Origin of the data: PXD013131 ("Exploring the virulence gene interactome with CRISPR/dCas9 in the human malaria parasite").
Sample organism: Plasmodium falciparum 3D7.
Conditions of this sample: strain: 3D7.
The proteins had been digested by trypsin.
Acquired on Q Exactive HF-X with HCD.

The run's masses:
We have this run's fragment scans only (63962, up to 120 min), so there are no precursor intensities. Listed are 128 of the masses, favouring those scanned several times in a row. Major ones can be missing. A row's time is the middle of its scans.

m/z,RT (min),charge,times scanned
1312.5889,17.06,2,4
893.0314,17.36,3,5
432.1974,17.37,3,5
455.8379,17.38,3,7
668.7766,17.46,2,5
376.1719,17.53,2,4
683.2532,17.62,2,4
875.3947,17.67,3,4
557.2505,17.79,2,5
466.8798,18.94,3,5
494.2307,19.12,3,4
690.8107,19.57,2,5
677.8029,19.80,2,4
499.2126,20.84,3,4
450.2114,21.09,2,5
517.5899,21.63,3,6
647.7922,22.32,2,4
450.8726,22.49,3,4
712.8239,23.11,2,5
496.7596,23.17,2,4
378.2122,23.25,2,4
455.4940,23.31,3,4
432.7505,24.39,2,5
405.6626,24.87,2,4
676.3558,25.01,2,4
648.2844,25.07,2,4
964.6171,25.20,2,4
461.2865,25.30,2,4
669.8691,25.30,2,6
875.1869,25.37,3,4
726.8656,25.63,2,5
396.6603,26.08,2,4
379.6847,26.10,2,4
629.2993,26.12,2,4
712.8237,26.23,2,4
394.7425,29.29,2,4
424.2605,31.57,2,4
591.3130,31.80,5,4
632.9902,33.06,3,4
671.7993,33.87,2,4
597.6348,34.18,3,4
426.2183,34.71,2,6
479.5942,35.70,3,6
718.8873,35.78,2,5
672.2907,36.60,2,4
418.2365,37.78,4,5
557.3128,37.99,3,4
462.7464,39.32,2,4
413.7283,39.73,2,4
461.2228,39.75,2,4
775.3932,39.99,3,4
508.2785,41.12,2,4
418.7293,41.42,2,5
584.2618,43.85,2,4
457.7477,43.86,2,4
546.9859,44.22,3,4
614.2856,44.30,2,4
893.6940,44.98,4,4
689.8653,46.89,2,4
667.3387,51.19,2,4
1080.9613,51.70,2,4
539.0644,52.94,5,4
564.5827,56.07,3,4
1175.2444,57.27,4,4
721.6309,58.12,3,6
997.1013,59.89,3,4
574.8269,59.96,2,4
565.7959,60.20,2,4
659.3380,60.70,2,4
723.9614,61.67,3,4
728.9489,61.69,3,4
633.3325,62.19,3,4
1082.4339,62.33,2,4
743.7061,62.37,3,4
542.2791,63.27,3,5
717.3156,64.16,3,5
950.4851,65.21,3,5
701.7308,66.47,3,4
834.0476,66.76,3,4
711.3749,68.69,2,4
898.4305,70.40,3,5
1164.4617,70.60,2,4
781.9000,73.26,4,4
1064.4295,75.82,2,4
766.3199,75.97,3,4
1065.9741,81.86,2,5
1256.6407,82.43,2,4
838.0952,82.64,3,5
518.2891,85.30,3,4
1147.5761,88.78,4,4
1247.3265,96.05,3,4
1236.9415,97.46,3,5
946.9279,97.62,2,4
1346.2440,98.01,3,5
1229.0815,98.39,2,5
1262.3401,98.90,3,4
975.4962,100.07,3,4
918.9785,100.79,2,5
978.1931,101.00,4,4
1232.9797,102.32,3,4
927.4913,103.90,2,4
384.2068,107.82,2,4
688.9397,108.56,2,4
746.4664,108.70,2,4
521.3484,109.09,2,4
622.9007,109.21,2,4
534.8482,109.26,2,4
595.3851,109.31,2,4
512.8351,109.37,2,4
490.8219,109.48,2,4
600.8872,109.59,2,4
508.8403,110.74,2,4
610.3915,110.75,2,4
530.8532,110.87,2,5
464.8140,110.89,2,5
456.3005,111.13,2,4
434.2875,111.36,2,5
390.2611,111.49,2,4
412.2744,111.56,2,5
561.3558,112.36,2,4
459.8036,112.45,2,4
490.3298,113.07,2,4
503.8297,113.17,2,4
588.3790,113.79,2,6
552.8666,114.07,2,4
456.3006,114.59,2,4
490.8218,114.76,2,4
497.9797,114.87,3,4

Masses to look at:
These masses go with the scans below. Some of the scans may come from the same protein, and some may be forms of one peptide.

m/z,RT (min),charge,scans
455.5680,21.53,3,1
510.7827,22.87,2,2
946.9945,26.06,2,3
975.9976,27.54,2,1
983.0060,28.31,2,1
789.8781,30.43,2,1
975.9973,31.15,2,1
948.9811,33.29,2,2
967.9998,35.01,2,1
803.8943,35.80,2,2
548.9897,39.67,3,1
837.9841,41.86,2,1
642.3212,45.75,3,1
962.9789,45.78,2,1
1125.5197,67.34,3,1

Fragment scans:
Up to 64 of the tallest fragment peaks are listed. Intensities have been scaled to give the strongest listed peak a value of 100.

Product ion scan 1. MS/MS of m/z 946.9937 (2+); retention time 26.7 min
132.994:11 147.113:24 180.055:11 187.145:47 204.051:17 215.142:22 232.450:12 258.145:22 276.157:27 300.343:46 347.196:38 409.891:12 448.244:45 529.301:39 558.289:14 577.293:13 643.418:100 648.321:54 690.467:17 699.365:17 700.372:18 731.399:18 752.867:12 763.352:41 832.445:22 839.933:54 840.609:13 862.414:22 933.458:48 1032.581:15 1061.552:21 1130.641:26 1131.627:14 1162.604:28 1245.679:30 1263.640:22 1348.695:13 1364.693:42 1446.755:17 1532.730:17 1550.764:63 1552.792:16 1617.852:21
Assigned peaks: 147.113 (y1 +K), 276.157 (y2 +E), 347.196 (y3 +A), 448.244 (y4 +T), 577.293 (y5 +E), 648.321 (y6 +A), 763.352 (y7 +D), 862.414 (y8 +V), 933.458 (y9 +A), 1061.552 (y10 +K), 1162.604 (y11 +T), 1263.640 (y12 +T), 1364.693 (y13 +T), 1550.764 (y15 +GE), 839.933 (y16 2+ +K), 215.142 (b2 +TL), 529.301 (b5 +KGE), 731.399 (b7 +TT), 832.445 (b8 +T), 1130.641 (b11 +KAV), 1245.679 (b12 +D), 1617.852 (b16), 258.145 (y2-H2O), 187.145 (a2)
Match: TLKGETTTKAVDAETAEK
Match confidence: 0.99
Could also be: none

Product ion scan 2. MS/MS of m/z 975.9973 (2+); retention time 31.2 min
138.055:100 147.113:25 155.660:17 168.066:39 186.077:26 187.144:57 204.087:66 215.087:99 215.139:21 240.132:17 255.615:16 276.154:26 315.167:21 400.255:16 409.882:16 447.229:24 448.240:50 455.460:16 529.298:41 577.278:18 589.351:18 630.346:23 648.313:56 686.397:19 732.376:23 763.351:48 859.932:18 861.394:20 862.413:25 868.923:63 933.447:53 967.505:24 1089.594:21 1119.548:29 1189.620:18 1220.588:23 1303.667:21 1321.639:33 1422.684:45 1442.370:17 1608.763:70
Compared with scan 1, this peptide measures about 58.01 Da heavier. The peaks in common include scan 1's b5, y1, y2, y4, y6, y7, y8 and y9. Moved by the same mass: scan 1's b12 to 1303.667, y10 to 1119.548, y11 to 1220.588, y12 to 1321.639, y13 to 1422.684.
Assigned peaks: 147.113 (y1 +K), 276.154 (y2 +E), 448.240 (y4 +TA), 577.278 (y5 +E), 648.313 (y6 +A), 763.351 (y7 +D), 862.413 (y8 +V), 933.447 (y9 +A), 1119.548 (y10 +K(+58.01)), 1220.588 (y11 +T), 1321.639 (y12 +T), 1422.684 (y13 +T), 1608.763 (y15 +GE), 868.923 (y16 2+ +K), 215.139 (b2 +TL), 400.255 (b4 +KG), 529.298 (b5 +E), 630.346 (b6 +T), 1089.594 (b10), 1303.667 (b12 +VD), 859.932 (y16-H2O 2+), 187.144 (a2), 315.167 (internal-KGE)
Match: TLKGETTTK(+58.01)AVDAETAEK
Match confidence: 0.75
Could also be: none

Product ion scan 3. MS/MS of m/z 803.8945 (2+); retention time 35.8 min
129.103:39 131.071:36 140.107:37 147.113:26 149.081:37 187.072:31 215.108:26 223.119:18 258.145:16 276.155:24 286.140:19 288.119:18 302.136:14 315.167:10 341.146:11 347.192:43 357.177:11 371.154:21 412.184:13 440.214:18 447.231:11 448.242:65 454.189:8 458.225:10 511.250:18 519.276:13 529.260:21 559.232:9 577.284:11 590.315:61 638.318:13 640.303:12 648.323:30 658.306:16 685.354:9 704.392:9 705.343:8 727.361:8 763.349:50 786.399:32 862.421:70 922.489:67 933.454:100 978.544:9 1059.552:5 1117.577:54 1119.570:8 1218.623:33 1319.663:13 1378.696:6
Relative to scan 1, the neutral mass is about 286.20 Da lighter. The peaks in common include scan 1's y2, y3, y4, y5, y6, y7, y8 and y9.
Assigned peaks: 147.113 (y1 +K), 276.155 (y2 +E), 347.192 (y3 +A), 448.242 (y4 +T), 577.284 (y5 +E), 648.323 (y6 +A), 763.349 (y7 +D), 862.421 (y8 +V), 933.454 (y9 +A), 1117.577 (y10 +K(+56.03)), 1218.623 (y11 +T), 1319.663 (y12 +T), 187.072 (b2 +GE), 288.119 (b3 +T), 129.103 (y1-H2O), 258.145 (y2-H2O), 458.225 (y9-H2O 2+), 371.154 (b4-H2O), 727.361 (b7-H2O), 286.140 (internal-AVD), 302.136 (internal-AET), 357.177 (internal-AVDA)
Match: GETTTK(+56.03)AVDAETAEK
Match confidence: 0.90
Could also be: none

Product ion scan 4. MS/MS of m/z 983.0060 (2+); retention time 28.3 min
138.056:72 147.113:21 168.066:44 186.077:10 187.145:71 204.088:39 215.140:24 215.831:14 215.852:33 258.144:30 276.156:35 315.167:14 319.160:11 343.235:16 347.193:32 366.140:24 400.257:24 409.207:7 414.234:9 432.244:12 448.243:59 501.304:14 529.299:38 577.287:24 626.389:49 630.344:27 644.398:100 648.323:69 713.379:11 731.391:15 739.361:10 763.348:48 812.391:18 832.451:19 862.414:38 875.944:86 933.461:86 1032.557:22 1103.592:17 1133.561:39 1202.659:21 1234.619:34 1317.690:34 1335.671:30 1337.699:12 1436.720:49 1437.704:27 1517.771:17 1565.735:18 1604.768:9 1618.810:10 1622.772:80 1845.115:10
Compared with scan 1, this peptide measures about 72.02 Da heavier. Recurring here: scan 1's y2, y3, y4, y5, y6, y7, y8 and y9. Shifted by that mass: that scan's b11 to 1202.659, b12 to 1317.690, y10 to 1133.561, y11 to 1234.619, y12 to 1335.671.
Assigned peaks: 147.113 (y1 +K), 276.156 (y2 +E), 347.193 (y3 +A), 448.243 (y4 +T), 577.287 (y5 +E), 648.323 (y6 +A), 763.348 (y7 +D), 862.414 (y8 +V), 933.461 (y9 +A), 1133.561 (y10 +K(+72.02)), 1234.619 (y11 +T), 1335.671 (y12 +T), 1436.720 (y13 +T), 1565.735 (y14 +E), 1622.772 (y15 +G), 875.944 (y16 2+ +K), 215.140 (b2 +TL), 343.235 (b3 +K), 400.257 (b4 +G), 529.299 (b5 +E), 630.344 (b6 +T), 731.391 (b7 +T), 832.451 (b8 +T), 1032.557 (b9 +K(+72.02)), 1103.592 (b10 +A), 1202.659 (b11 +V), 1317.690 (b12 +D), 1517.771 (b14 +AE), 1618.810 (b15 +T), 258.144 (y2-H2O), 1604.768 (y15-H2O), 713.379 (b7-H2O), 187.145 (a2), 501.304 (a5), 315.167 (internal-KGE)
Match: TLKGETTTK(+72.02)AVDAETAEK
Match confidence: 0.75
Could also be: none

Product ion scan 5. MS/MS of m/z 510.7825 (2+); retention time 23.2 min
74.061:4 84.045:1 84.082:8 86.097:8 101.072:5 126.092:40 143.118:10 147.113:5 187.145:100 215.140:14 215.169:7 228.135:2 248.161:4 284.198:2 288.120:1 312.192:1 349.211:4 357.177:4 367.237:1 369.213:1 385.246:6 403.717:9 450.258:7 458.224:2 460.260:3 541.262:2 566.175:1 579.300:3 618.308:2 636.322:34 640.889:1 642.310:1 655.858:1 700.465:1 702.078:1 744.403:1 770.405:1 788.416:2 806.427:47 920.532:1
Compared with scan 1, the neutral mass is about 872.42 Da lighter. Recurring here: scan 1's b2 and y1. Moved by the same mass, divided by the ion's charge: scan 1's y16 2+ to 403.717 (y7 2+ here).
Assigned peaks: 147.113 (y1 +K), 248.161 (y2 +T), 349.211 (y3 +T), 450.258 (y4 +T), 579.300 (y5 +E), 636.322 (y6 +G), 806.427 (y7 +K(+42.01)), 403.717 (y7 2+), 460.260 (y8 2+ +L), 215.140 (b2 +TL), 385.246 (b3 +K(+42.01)), 618.308 (y6-H2O), 788.416 (y7-H2O), 367.237 (b3-H2O), 74.061 (a1), 187.145 (a2), 228.135 (internal-K(+42.01)G), 284.198 (internal-LK(+42.01)), 288.120 (internal-GET), 357.177 (internal-K(+42.01)GE), 458.224 (internal-K(+42.01)GET), 84.045 (imm. E-H2O), 84.082 (imm. K-NH3), 86.097 (imm. L/I), 126.092 (imm. K(ac)-NH3), 143.118 (imm. K(ac))
Match: TLK(+42.01)GETTTK
Match confidence: 0.90
Could also be: none

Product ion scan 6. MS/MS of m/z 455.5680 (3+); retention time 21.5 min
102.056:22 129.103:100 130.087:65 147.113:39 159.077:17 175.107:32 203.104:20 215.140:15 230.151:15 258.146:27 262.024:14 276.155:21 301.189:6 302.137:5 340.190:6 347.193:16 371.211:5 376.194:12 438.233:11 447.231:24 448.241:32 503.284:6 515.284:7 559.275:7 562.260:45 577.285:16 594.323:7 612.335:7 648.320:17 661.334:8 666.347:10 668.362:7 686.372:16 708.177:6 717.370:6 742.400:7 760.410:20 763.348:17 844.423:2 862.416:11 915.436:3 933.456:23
Against scan 1, this peptide measures about 528.29 Da lighter. Recurring here: that scan's y2, y3, y4, y5, y6, y7, y8 and y9. Moved by the same mass: that scan's b7 to 203.104 (b2 here).
Assigned peaks: 147.113 (y1 +K), 276.155 (y2 +E), 347.193 (y3 +A), 448.241 (y4 +T), 577.285 (y5 +E), 648.320 (y6 +A), 763.348 (y7 +D), 862.416 (y8 +V), 933.456 (y9 +A), 203.104 (b2 +TT), 503.284 (b5 +TKA), 129.103 (y1-H2O), 130.087 (y1-NH3), 258.146 (y2-H2O), 559.275 (y5-H2O), 915.436 (y9-H2O), 175.107 (a2), 230.151 (internal-TK), 301.189 (internal-TKA), 302.137 (internal-AET), 102.056 (imm. E)
Match: TTTKAVDAETAEK
Match confidence: 0.99
Could also be: none

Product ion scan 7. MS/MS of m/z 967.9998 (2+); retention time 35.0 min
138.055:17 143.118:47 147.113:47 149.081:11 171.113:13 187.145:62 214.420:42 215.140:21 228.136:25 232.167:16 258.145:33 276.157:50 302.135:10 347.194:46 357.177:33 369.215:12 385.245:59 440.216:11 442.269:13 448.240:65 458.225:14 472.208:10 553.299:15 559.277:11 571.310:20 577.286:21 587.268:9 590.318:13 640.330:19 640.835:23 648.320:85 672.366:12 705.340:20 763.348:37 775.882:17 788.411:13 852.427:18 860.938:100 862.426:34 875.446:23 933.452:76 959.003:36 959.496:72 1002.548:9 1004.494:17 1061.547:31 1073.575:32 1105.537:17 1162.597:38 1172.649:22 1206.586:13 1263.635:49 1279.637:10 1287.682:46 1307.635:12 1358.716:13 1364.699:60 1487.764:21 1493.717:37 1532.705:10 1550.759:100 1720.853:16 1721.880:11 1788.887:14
Against scan 1, the neutral mass is about 42.01 Da heavier. Shared peaks include that scan's y7, y8, y9, y10, y11, y12, y13 and y15. Moved by the same mass, divided by the ion's charge: scan 1's b5 to 571.310, b11 to 1172.649, b12 to 1287.682, y16 2+ to 860.938.
Assigned peaks: 147.113 (y1 +K), 276.157 (y2 +E), 347.194 (y3 +A), 448.240 (y4 +T), 577.286 (y5 +E), 648.320 (y6 +A), 763.348 (y7 +D), 862.426 (y8 +V), 933.452 (y9 +A), 1061.547 (y10 +K), 1162.597 (y11 +T), 1263.635 (y12 +T), 1364.699 (y13 +T), 1493.717 (y14 +E), 1550.759 (y15 +G), 775.882 (y15 2+), 1720.853 (y16 +K(+42.01)), 860.938 (y16 2+), 215.140 (b2 +TL), 385.245 (b3 +K(+42.01)), 442.269 (b4 +G), 571.310 (b5 +E), 672.366 (b6 +T), 1002.548 (b9 +TTK), 1073.575 (b10 +A), 1172.649 (b11 +V), 1287.682 (b12 +D), 1358.716 (b13 +A), 1487.764 (b14 +E), 1788.887 (b17 +TAE), 258.145 (y2-H2O), 559.277 (y5-H2O), 458.225 (y9-H2O 2+), 852.427 (y16-NH3 2+), 553.299 (b5-H2O), 187.145 (a2), 959.003 (precursor-H2O 2+), 959.496 (precursor-NH3 2+), 171.113 (internal-AV), 228.136 (internal-K(+42.01)G), 302.135 (internal-AET), 357.177 (internal-K(+42.01)GE), 143.118 (imm. K(ac))
Match: TLK(+42.01)GETTTKAVDAETAEK
Match confidence: 0.90
Could also be: none

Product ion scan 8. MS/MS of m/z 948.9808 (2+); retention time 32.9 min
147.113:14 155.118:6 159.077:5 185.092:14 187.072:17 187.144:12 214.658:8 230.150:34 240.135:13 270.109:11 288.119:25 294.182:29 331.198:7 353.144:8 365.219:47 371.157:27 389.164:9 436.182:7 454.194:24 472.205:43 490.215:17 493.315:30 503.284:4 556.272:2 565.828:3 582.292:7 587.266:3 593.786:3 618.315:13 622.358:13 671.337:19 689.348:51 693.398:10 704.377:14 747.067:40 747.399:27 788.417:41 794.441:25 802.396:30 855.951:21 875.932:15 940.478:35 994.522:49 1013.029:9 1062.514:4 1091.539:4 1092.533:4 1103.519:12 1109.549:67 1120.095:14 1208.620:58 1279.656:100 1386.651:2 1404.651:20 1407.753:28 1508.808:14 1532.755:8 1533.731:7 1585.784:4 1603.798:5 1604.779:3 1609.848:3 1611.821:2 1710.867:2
Against scan 3, the neutral mass is about 290.17 Da heavier. The peaks in common include that scan's b2, b3 and y1. Moved by the same mass: scan 3's y10 to 1407.753 (y13 here), y11 to 1508.808 (y14 here), y12 to 1609.848 (y15 here).
Assigned peaks: 147.113 (y1 +K), 294.182 (y2 +F), 365.219 (y3 +A), 493.315 (y4 +K), 622.358 (y5 +E), 693.398 (y6 +A), 794.441 (y7 +T), 994.522 (y9 +AE), 1109.549 (y10 +D), 1208.620 (y11 +V), 1279.656 (y12 +A), 1407.753 (y13 +K), 704.377 (y13 2+), 1508.808 (y14 +T), 1609.848 (y15 +T), 855.951 (y16 2+ +T), 187.072 (b2 +GE), 288.119 (b3 +T), 389.164 (b4 +T), 490.215 (b5 +T), 618.315 (b6 +K), 689.348 (b7 +A), 788.417 (b8 +V), 1103.519 (b11 +DAE), 1404.651 (b14 +TAE), 1532.755 (b15 +K), 1603.798 (b16 +A), 802.396 (b16 2+), 875.932 (b17 2+ +F), 1091.539 (y10-H2O), 1092.533 (y10-NH3), 270.109 (b3-H2O), 371.157 (b4-H2O), 472.205 (b5-H2O), 671.337 (b7-H2O), 593.786 (b12-H2O 2+), 1386.651 (b14-H2O), 1585.784 (b16-H2O), 159.077 (a2), 940.478 (precursor-NH3 2+), 230.150 (internal-TK), 331.198 (internal-TTK)
Match: GETTTKAVDAETAEKAFK
Match confidence: 0.99
Could also be: none

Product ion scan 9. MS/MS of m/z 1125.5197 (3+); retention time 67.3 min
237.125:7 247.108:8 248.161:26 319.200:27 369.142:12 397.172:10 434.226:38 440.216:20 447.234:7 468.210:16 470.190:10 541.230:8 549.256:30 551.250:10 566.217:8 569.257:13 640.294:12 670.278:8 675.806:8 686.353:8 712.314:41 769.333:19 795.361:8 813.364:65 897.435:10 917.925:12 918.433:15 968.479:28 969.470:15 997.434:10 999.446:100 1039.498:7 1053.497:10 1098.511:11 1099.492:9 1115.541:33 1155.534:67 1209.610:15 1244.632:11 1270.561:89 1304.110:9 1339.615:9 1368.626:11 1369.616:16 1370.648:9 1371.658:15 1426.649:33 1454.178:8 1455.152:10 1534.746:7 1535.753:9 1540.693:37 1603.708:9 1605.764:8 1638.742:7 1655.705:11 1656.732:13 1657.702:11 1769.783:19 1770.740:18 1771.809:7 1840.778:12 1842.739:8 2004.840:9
Assigned peaks: 248.161 (y2 +TK), 319.200 (y3 +A), 434.226 (y4 +D), 549.256 (y5 +D), 712.314 (y6 +Y), 813.364 (y7 +T), 999.446 (y8 +W), 1098.511 (y9 +V), 1155.534 (y10 +G), 1270.561 (y11 +D), 1369.616 (y12 +V), 1426.649 (y13 +G), 1540.693 (y14 +N), 1655.705 (y15 +D), 1769.783 (y16 +N), 1840.778 (y17 +A), 1454.178 (y26 2+), 468.210 (b5), 569.257 (b6 +T), 640.294 (b7 +A), 769.333 (b8 +E), 897.435 (b9 +K), 968.479 (b10 +A), 1115.541 (b11 +F), 686.353 (b13 2+ +KQ), 1534.746 (b14 +Y), 917.925 (b17 2+ +AND), 795.361 (y7-H2O), 551.250 (b6-H2O), 440.216 (b9-H2O 2+), 397.172 (internal-VD(-18.01)AE), 918.433 (b17 2+ isotope), 1535.753 (b14 isotope)
Match: AVD(-18.01)AETAEKAFKQYANDNGVDGVWTYDDATK
Match confidence: 0.50
Could also be: AVDAE(-18.01)TAEKAFKQYANDNGVDGVWTYDDATK, probability 0.30
The doubt is over which residue is modified.

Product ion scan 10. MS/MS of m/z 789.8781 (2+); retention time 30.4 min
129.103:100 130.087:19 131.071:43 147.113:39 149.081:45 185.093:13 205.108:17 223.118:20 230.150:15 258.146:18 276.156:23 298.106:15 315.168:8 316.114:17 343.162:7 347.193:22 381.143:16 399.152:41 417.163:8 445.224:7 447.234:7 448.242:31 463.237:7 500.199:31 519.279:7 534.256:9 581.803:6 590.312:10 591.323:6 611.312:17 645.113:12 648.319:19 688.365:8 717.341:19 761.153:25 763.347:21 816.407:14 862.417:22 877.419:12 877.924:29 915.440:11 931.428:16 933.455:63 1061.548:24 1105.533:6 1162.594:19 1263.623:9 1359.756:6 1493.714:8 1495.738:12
Relative to scan 3, this peptide measures about 28.03 Da lighter. The peaks in common include that scan's y1, y2, y3, y4, y6, y7, y8 and y9.
Assigned peaks: 147.113 (y1 +K), 276.156 (y2 +E), 347.193 (y3 +A), 448.242 (y4 +T), 648.319 (y6 +AE), 763.347 (y7 +D), 862.417 (y8 +V), 933.455 (y9 +A), 1061.548 (y10 +K), 1162.594 (y11 +T), 581.803 (y11 2+), 1493.714 (y14 +ETT), 316.114 (b3 +(+27.99)-GET), 417.163 (b4 +T), 717.341 (b7 +TKA), 816.407 (b8 +V), 931.428 (b9 +D), 129.103 (y1-H2O), 130.087 (y1-NH3), 258.146 (y2-H2O), 915.440 (y9-H2O), 298.106 (b3-H2O), 399.152 (b4-H2O), 500.199 (b5-H2O), 230.150 (internal-TK)
Match: (+27.99)-GETTTKAVDAETAEK
Match confidence: 0.90
Could also be: none

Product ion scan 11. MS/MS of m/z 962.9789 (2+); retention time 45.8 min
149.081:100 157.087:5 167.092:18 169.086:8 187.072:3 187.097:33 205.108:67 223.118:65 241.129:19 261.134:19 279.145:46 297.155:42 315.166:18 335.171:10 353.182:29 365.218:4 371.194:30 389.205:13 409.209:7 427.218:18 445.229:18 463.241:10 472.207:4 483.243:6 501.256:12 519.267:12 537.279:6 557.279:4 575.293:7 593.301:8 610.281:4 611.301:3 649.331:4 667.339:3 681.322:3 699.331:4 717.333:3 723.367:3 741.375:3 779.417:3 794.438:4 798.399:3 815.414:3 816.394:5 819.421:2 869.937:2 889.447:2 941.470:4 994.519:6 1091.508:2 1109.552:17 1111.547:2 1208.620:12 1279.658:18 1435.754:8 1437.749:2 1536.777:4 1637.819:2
Assigned peaks: 365.218 (y3 +AFK), 794.438 (y7), 994.519 (y9 +AE), 1109.552 (y10 +D), 1208.620 (y11 +V), 1279.658 (y12 +A), 1435.754 (y13 +K(+27.99)), 1536.777 (y14 +T), 1637.819 (y15 +T), 819.421 (y15 2+), 869.937 (y16 2+ +T), 187.072 (b2 +GE), 717.333 (b7), 816.394 (b8 +V), 472.207 (b5-H2O), 699.331 (b7-H2O), 798.399 (b8-H2O)
Match: GETTTK(+27.99)AVDAETAEKAFK
Match confidence: 0.40
Could also be: none

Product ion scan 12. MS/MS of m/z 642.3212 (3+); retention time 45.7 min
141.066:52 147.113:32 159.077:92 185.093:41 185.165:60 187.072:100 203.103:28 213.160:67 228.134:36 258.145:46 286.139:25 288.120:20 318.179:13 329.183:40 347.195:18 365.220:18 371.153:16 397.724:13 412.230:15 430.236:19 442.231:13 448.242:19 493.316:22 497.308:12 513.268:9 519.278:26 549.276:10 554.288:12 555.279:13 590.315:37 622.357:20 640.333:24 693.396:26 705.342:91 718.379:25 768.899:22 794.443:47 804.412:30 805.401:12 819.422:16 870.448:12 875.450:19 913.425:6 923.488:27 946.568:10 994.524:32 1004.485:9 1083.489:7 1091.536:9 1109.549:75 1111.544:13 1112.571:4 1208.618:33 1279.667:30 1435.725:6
Against scan 8, this peptide measures about 27.99 Da heavier. Recurring here: that scan's y4, y5, y6, y7, y9, y10, y11 and y12. Moved by the same mass, divided by the ion's charge: scan 8's y13 2+ to 718.379.
Assigned peaks: 147.113 (y1 +K), 365.220 (y3 +AF), 493.316 (y4 +K), 622.357 (y5 +E), 693.396 (y6 +A), 347.195 (y6 2+), 794.443 (y7 +T), 397.724 (y7 2+), 923.488 (y8 +E), 994.524 (y9 +A), 1109.549 (y10 +D), 555.279 (y10 2+), 1208.618 (y11 +V), 1279.667 (y12 +A), 640.333 (y12 2+), 718.379 (y13 2+ +K(+27.99)), 768.899 (y14 2+ +T), 819.422 (y15 2+ +T), 187.072 (b2 +GE), 288.120 (b3 +T), 1091.536 (y10-H2O), 371.153 (b4-H2O), 913.425 (b9-H2O), 159.077 (a2), 185.093 (internal-TT-H2O), 203.103 (internal-TT), 228.134 (internal-K(+27.99)A), 258.145 (internal-TK(+27.99)), 286.139 (internal-AVD), 329.183 (internal-TK(+27.99)A), 442.231 (internal-K(+27.99)AVD)
Match: GETTTK(+27.99)AVDAETAEKAFK
Match confidence: 0.90
Could also be: none

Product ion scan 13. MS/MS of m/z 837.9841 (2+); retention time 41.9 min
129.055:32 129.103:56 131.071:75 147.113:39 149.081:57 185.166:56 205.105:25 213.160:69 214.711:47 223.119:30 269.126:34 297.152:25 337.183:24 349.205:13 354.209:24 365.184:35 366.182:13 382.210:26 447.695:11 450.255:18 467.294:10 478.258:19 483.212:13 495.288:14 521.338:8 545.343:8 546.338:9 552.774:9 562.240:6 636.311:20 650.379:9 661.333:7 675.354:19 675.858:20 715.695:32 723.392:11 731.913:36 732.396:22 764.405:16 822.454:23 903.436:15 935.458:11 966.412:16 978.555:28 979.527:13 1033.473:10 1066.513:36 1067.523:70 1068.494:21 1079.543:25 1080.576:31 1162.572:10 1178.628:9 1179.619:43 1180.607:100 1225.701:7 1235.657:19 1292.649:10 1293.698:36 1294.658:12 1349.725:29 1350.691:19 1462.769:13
Against scan 5, the neutral mass is about 654.40 Da heavier. Recurring here: that scan's y1, y3, y4 and y6.
Assigned peaks: 147.113 (y1 +K), 349.205 (y3 +TT), 450.255 (y4 +T), 636.311 (y6 +GE), 764.405 (y7 +K), 978.555 (y9 +TL), 1349.725 (y12 +NGK(+72.02)), 675.354 (y12 2+), 731.913 (y13 2+ +I), 213.160 (b2 +LV), 1225.701 (b11), 129.103 (y1-H2O), 723.392 (y13-NH3 2+), 185.166 (a2), 675.858 (y12 2+ isotope)
Match: LVINGK(+72.02)TLKGETTTK
Match confidence: 0.70
Could also be: none

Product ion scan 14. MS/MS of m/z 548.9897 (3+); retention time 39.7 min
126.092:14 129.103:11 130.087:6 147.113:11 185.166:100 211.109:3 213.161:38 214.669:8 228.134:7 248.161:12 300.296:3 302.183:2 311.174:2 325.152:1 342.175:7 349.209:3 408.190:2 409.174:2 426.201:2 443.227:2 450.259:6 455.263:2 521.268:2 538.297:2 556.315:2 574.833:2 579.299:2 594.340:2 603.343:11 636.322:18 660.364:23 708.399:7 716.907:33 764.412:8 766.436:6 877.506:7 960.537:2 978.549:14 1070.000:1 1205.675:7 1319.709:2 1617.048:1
Relative to scan 5, the neutral mass is about 624.40 Da heavier. Recurring here: scan 5's y1, y2, y3, y4, y5 and y6.
Assigned peaks: 147.113 (y1 +K), 248.161 (y2 +T), 349.209 (y3 +T), 450.259 (y4 +T), 579.299 (y5 +E), 636.322 (y6 +G), 764.412 (y7 +K), 877.506 (y8 +L), 978.549 (y9 +T), 574.833 (y10 2+ +K(+42.01)), 1205.675 (y11 +G), 603.343 (y11 2+), 660.364 (y12 2+ +N), 716.907 (y13 2+ +I), 766.436 (y14 2+ +V), 213.161 (b2 +LV), 129.103 (y1-H2O), 130.087 (y1-NH3), 960.537 (y9-H2O), 594.340 (y11-H2O 2+), 708.399 (y13-NH3 2+), 185.166 (a2), 228.134 (internal-IN), 443.227 (internal-NGK(+42.01)T), 455.263 (internal-INGK(+42.01)), 126.092 (imm. K(ac)-NH3)
Match: LVINGK(+42.01)TLKGETTTK
Match confidence: 0.90
Could also be: none

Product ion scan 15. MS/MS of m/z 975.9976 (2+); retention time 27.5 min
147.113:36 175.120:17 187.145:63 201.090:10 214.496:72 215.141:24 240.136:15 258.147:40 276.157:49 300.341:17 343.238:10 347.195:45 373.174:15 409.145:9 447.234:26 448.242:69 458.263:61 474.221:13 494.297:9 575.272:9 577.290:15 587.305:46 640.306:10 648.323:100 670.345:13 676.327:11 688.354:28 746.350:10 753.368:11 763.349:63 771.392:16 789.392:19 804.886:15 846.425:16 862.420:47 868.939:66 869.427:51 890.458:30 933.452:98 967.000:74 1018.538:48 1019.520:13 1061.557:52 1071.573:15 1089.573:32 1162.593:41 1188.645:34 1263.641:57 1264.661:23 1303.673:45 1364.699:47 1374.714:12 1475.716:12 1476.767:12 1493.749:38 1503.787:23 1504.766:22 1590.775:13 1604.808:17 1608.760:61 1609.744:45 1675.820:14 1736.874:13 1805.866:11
Assigned peaks: none
Match: no confident match

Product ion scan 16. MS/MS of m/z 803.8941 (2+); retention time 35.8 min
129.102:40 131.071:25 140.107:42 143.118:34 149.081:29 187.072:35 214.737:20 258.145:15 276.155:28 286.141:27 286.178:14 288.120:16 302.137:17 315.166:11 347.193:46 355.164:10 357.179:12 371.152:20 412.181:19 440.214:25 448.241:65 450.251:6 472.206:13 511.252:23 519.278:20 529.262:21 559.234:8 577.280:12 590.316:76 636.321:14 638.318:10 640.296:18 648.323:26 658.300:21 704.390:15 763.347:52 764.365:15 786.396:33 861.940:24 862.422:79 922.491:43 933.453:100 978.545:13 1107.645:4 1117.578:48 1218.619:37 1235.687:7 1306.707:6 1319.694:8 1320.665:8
The same precursor as scan 3 and at about the same time. Shared peaks include that scan's y4, y5, y6, y7, y8, y9, y10 and y11.
Assigned peaks: 276.155 (y2 +EK), 347.193 (y3 +A), 448.241 (y4 +T), 577.280 (y5 +E), 648.323 (y6 +A), 763.347 (y7 +D), 862.422 (y8 +V), 933.453 (y9 +A), 1117.578 (y10 +K(+56.03)), 1218.619 (y11 +T), 187.072 (b2 +GE), 288.120 (b3 +T), 129.102 (y1-H2O), 258.145 (y2-H2O), 371.152 (b4-H2O), 472.206 (b5-H2O), 286.141 (internal-AVD), 286.178 (internal-TK(+56.03)), 302.137 (internal-AET), 357.179 (internal-AVDA)
Match: GETTTK(+56.03)AVDAETAEK
Match confidence: 0.90
Could also be: none

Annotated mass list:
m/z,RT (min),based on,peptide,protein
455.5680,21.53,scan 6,TTTKAVDAETAEK,"spg of Streptococcus sp., a contaminant"
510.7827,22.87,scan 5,TLK(+42.01)GETTTK,"spg of Streptococcus sp., a contaminant"
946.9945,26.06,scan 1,TLKGETTTKAVDAETAEK,"spg of Streptococcus sp., a contaminant"
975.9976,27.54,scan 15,unlabelled,-
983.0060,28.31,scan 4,TLKGETTTK(+72.02)AVDAETAEK (uncertain),"spg of Streptococcus sp., a contaminant, if the peptide is right"
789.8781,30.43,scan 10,(+27.99)-GETTTKAVDAETAEK,"spg of Streptococcus sp., a contaminant"
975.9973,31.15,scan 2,TLKGETTTK(+58.01)AVDAETAEK (uncertain),"spg of Streptococcus sp., a contaminant, if the peptide is right"
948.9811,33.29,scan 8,GETTTKAVDAETAEKAFK,"spg of Streptococcus sp., a contaminant"
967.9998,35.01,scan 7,TLK(+42.01)GETTTKAVDAETAEK,"spg of Streptococcus sp., a contaminant"
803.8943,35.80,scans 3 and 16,GETTTK(+56.03)AVDAETAEK,"spg of Streptococcus sp., a contaminant"
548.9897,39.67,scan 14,LVINGK(+42.01)TLKGETTTK,"spg of Streptococcus sp., a contaminant"
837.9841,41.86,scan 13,LVINGK(+72.02)TLKGETTTK (uncertain),"spg of Streptococcus sp., a contaminant, if the peptide is right"
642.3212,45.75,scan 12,GETTTK(+27.99)AVDAETAEKAFK,"spg of Streptococcus sp., a contaminant"
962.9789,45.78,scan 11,GETTTK(+27.99)AVDAETAEKAFK (only a guess),"spg of Streptococcus sp., a contaminant, if the peptide is right"
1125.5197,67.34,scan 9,AVD(-18.01)AETAEKAFKQYANDNGVDGVWTYDDATK (site uncertain),"spg of Streptococcus sp., a contaminant"

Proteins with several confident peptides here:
- Scans 1, 3, 5, 6, 7, 8, 9, 10, 12, 14 and 16: 7 peptides of Immunoglobulin G-binding protein G (spg, P06654, Streptococcus sp.), a common contaminant. These scans cover residues 301-346 of its 448 residues. Scans 2, 4, 11 and 13 may belong here too.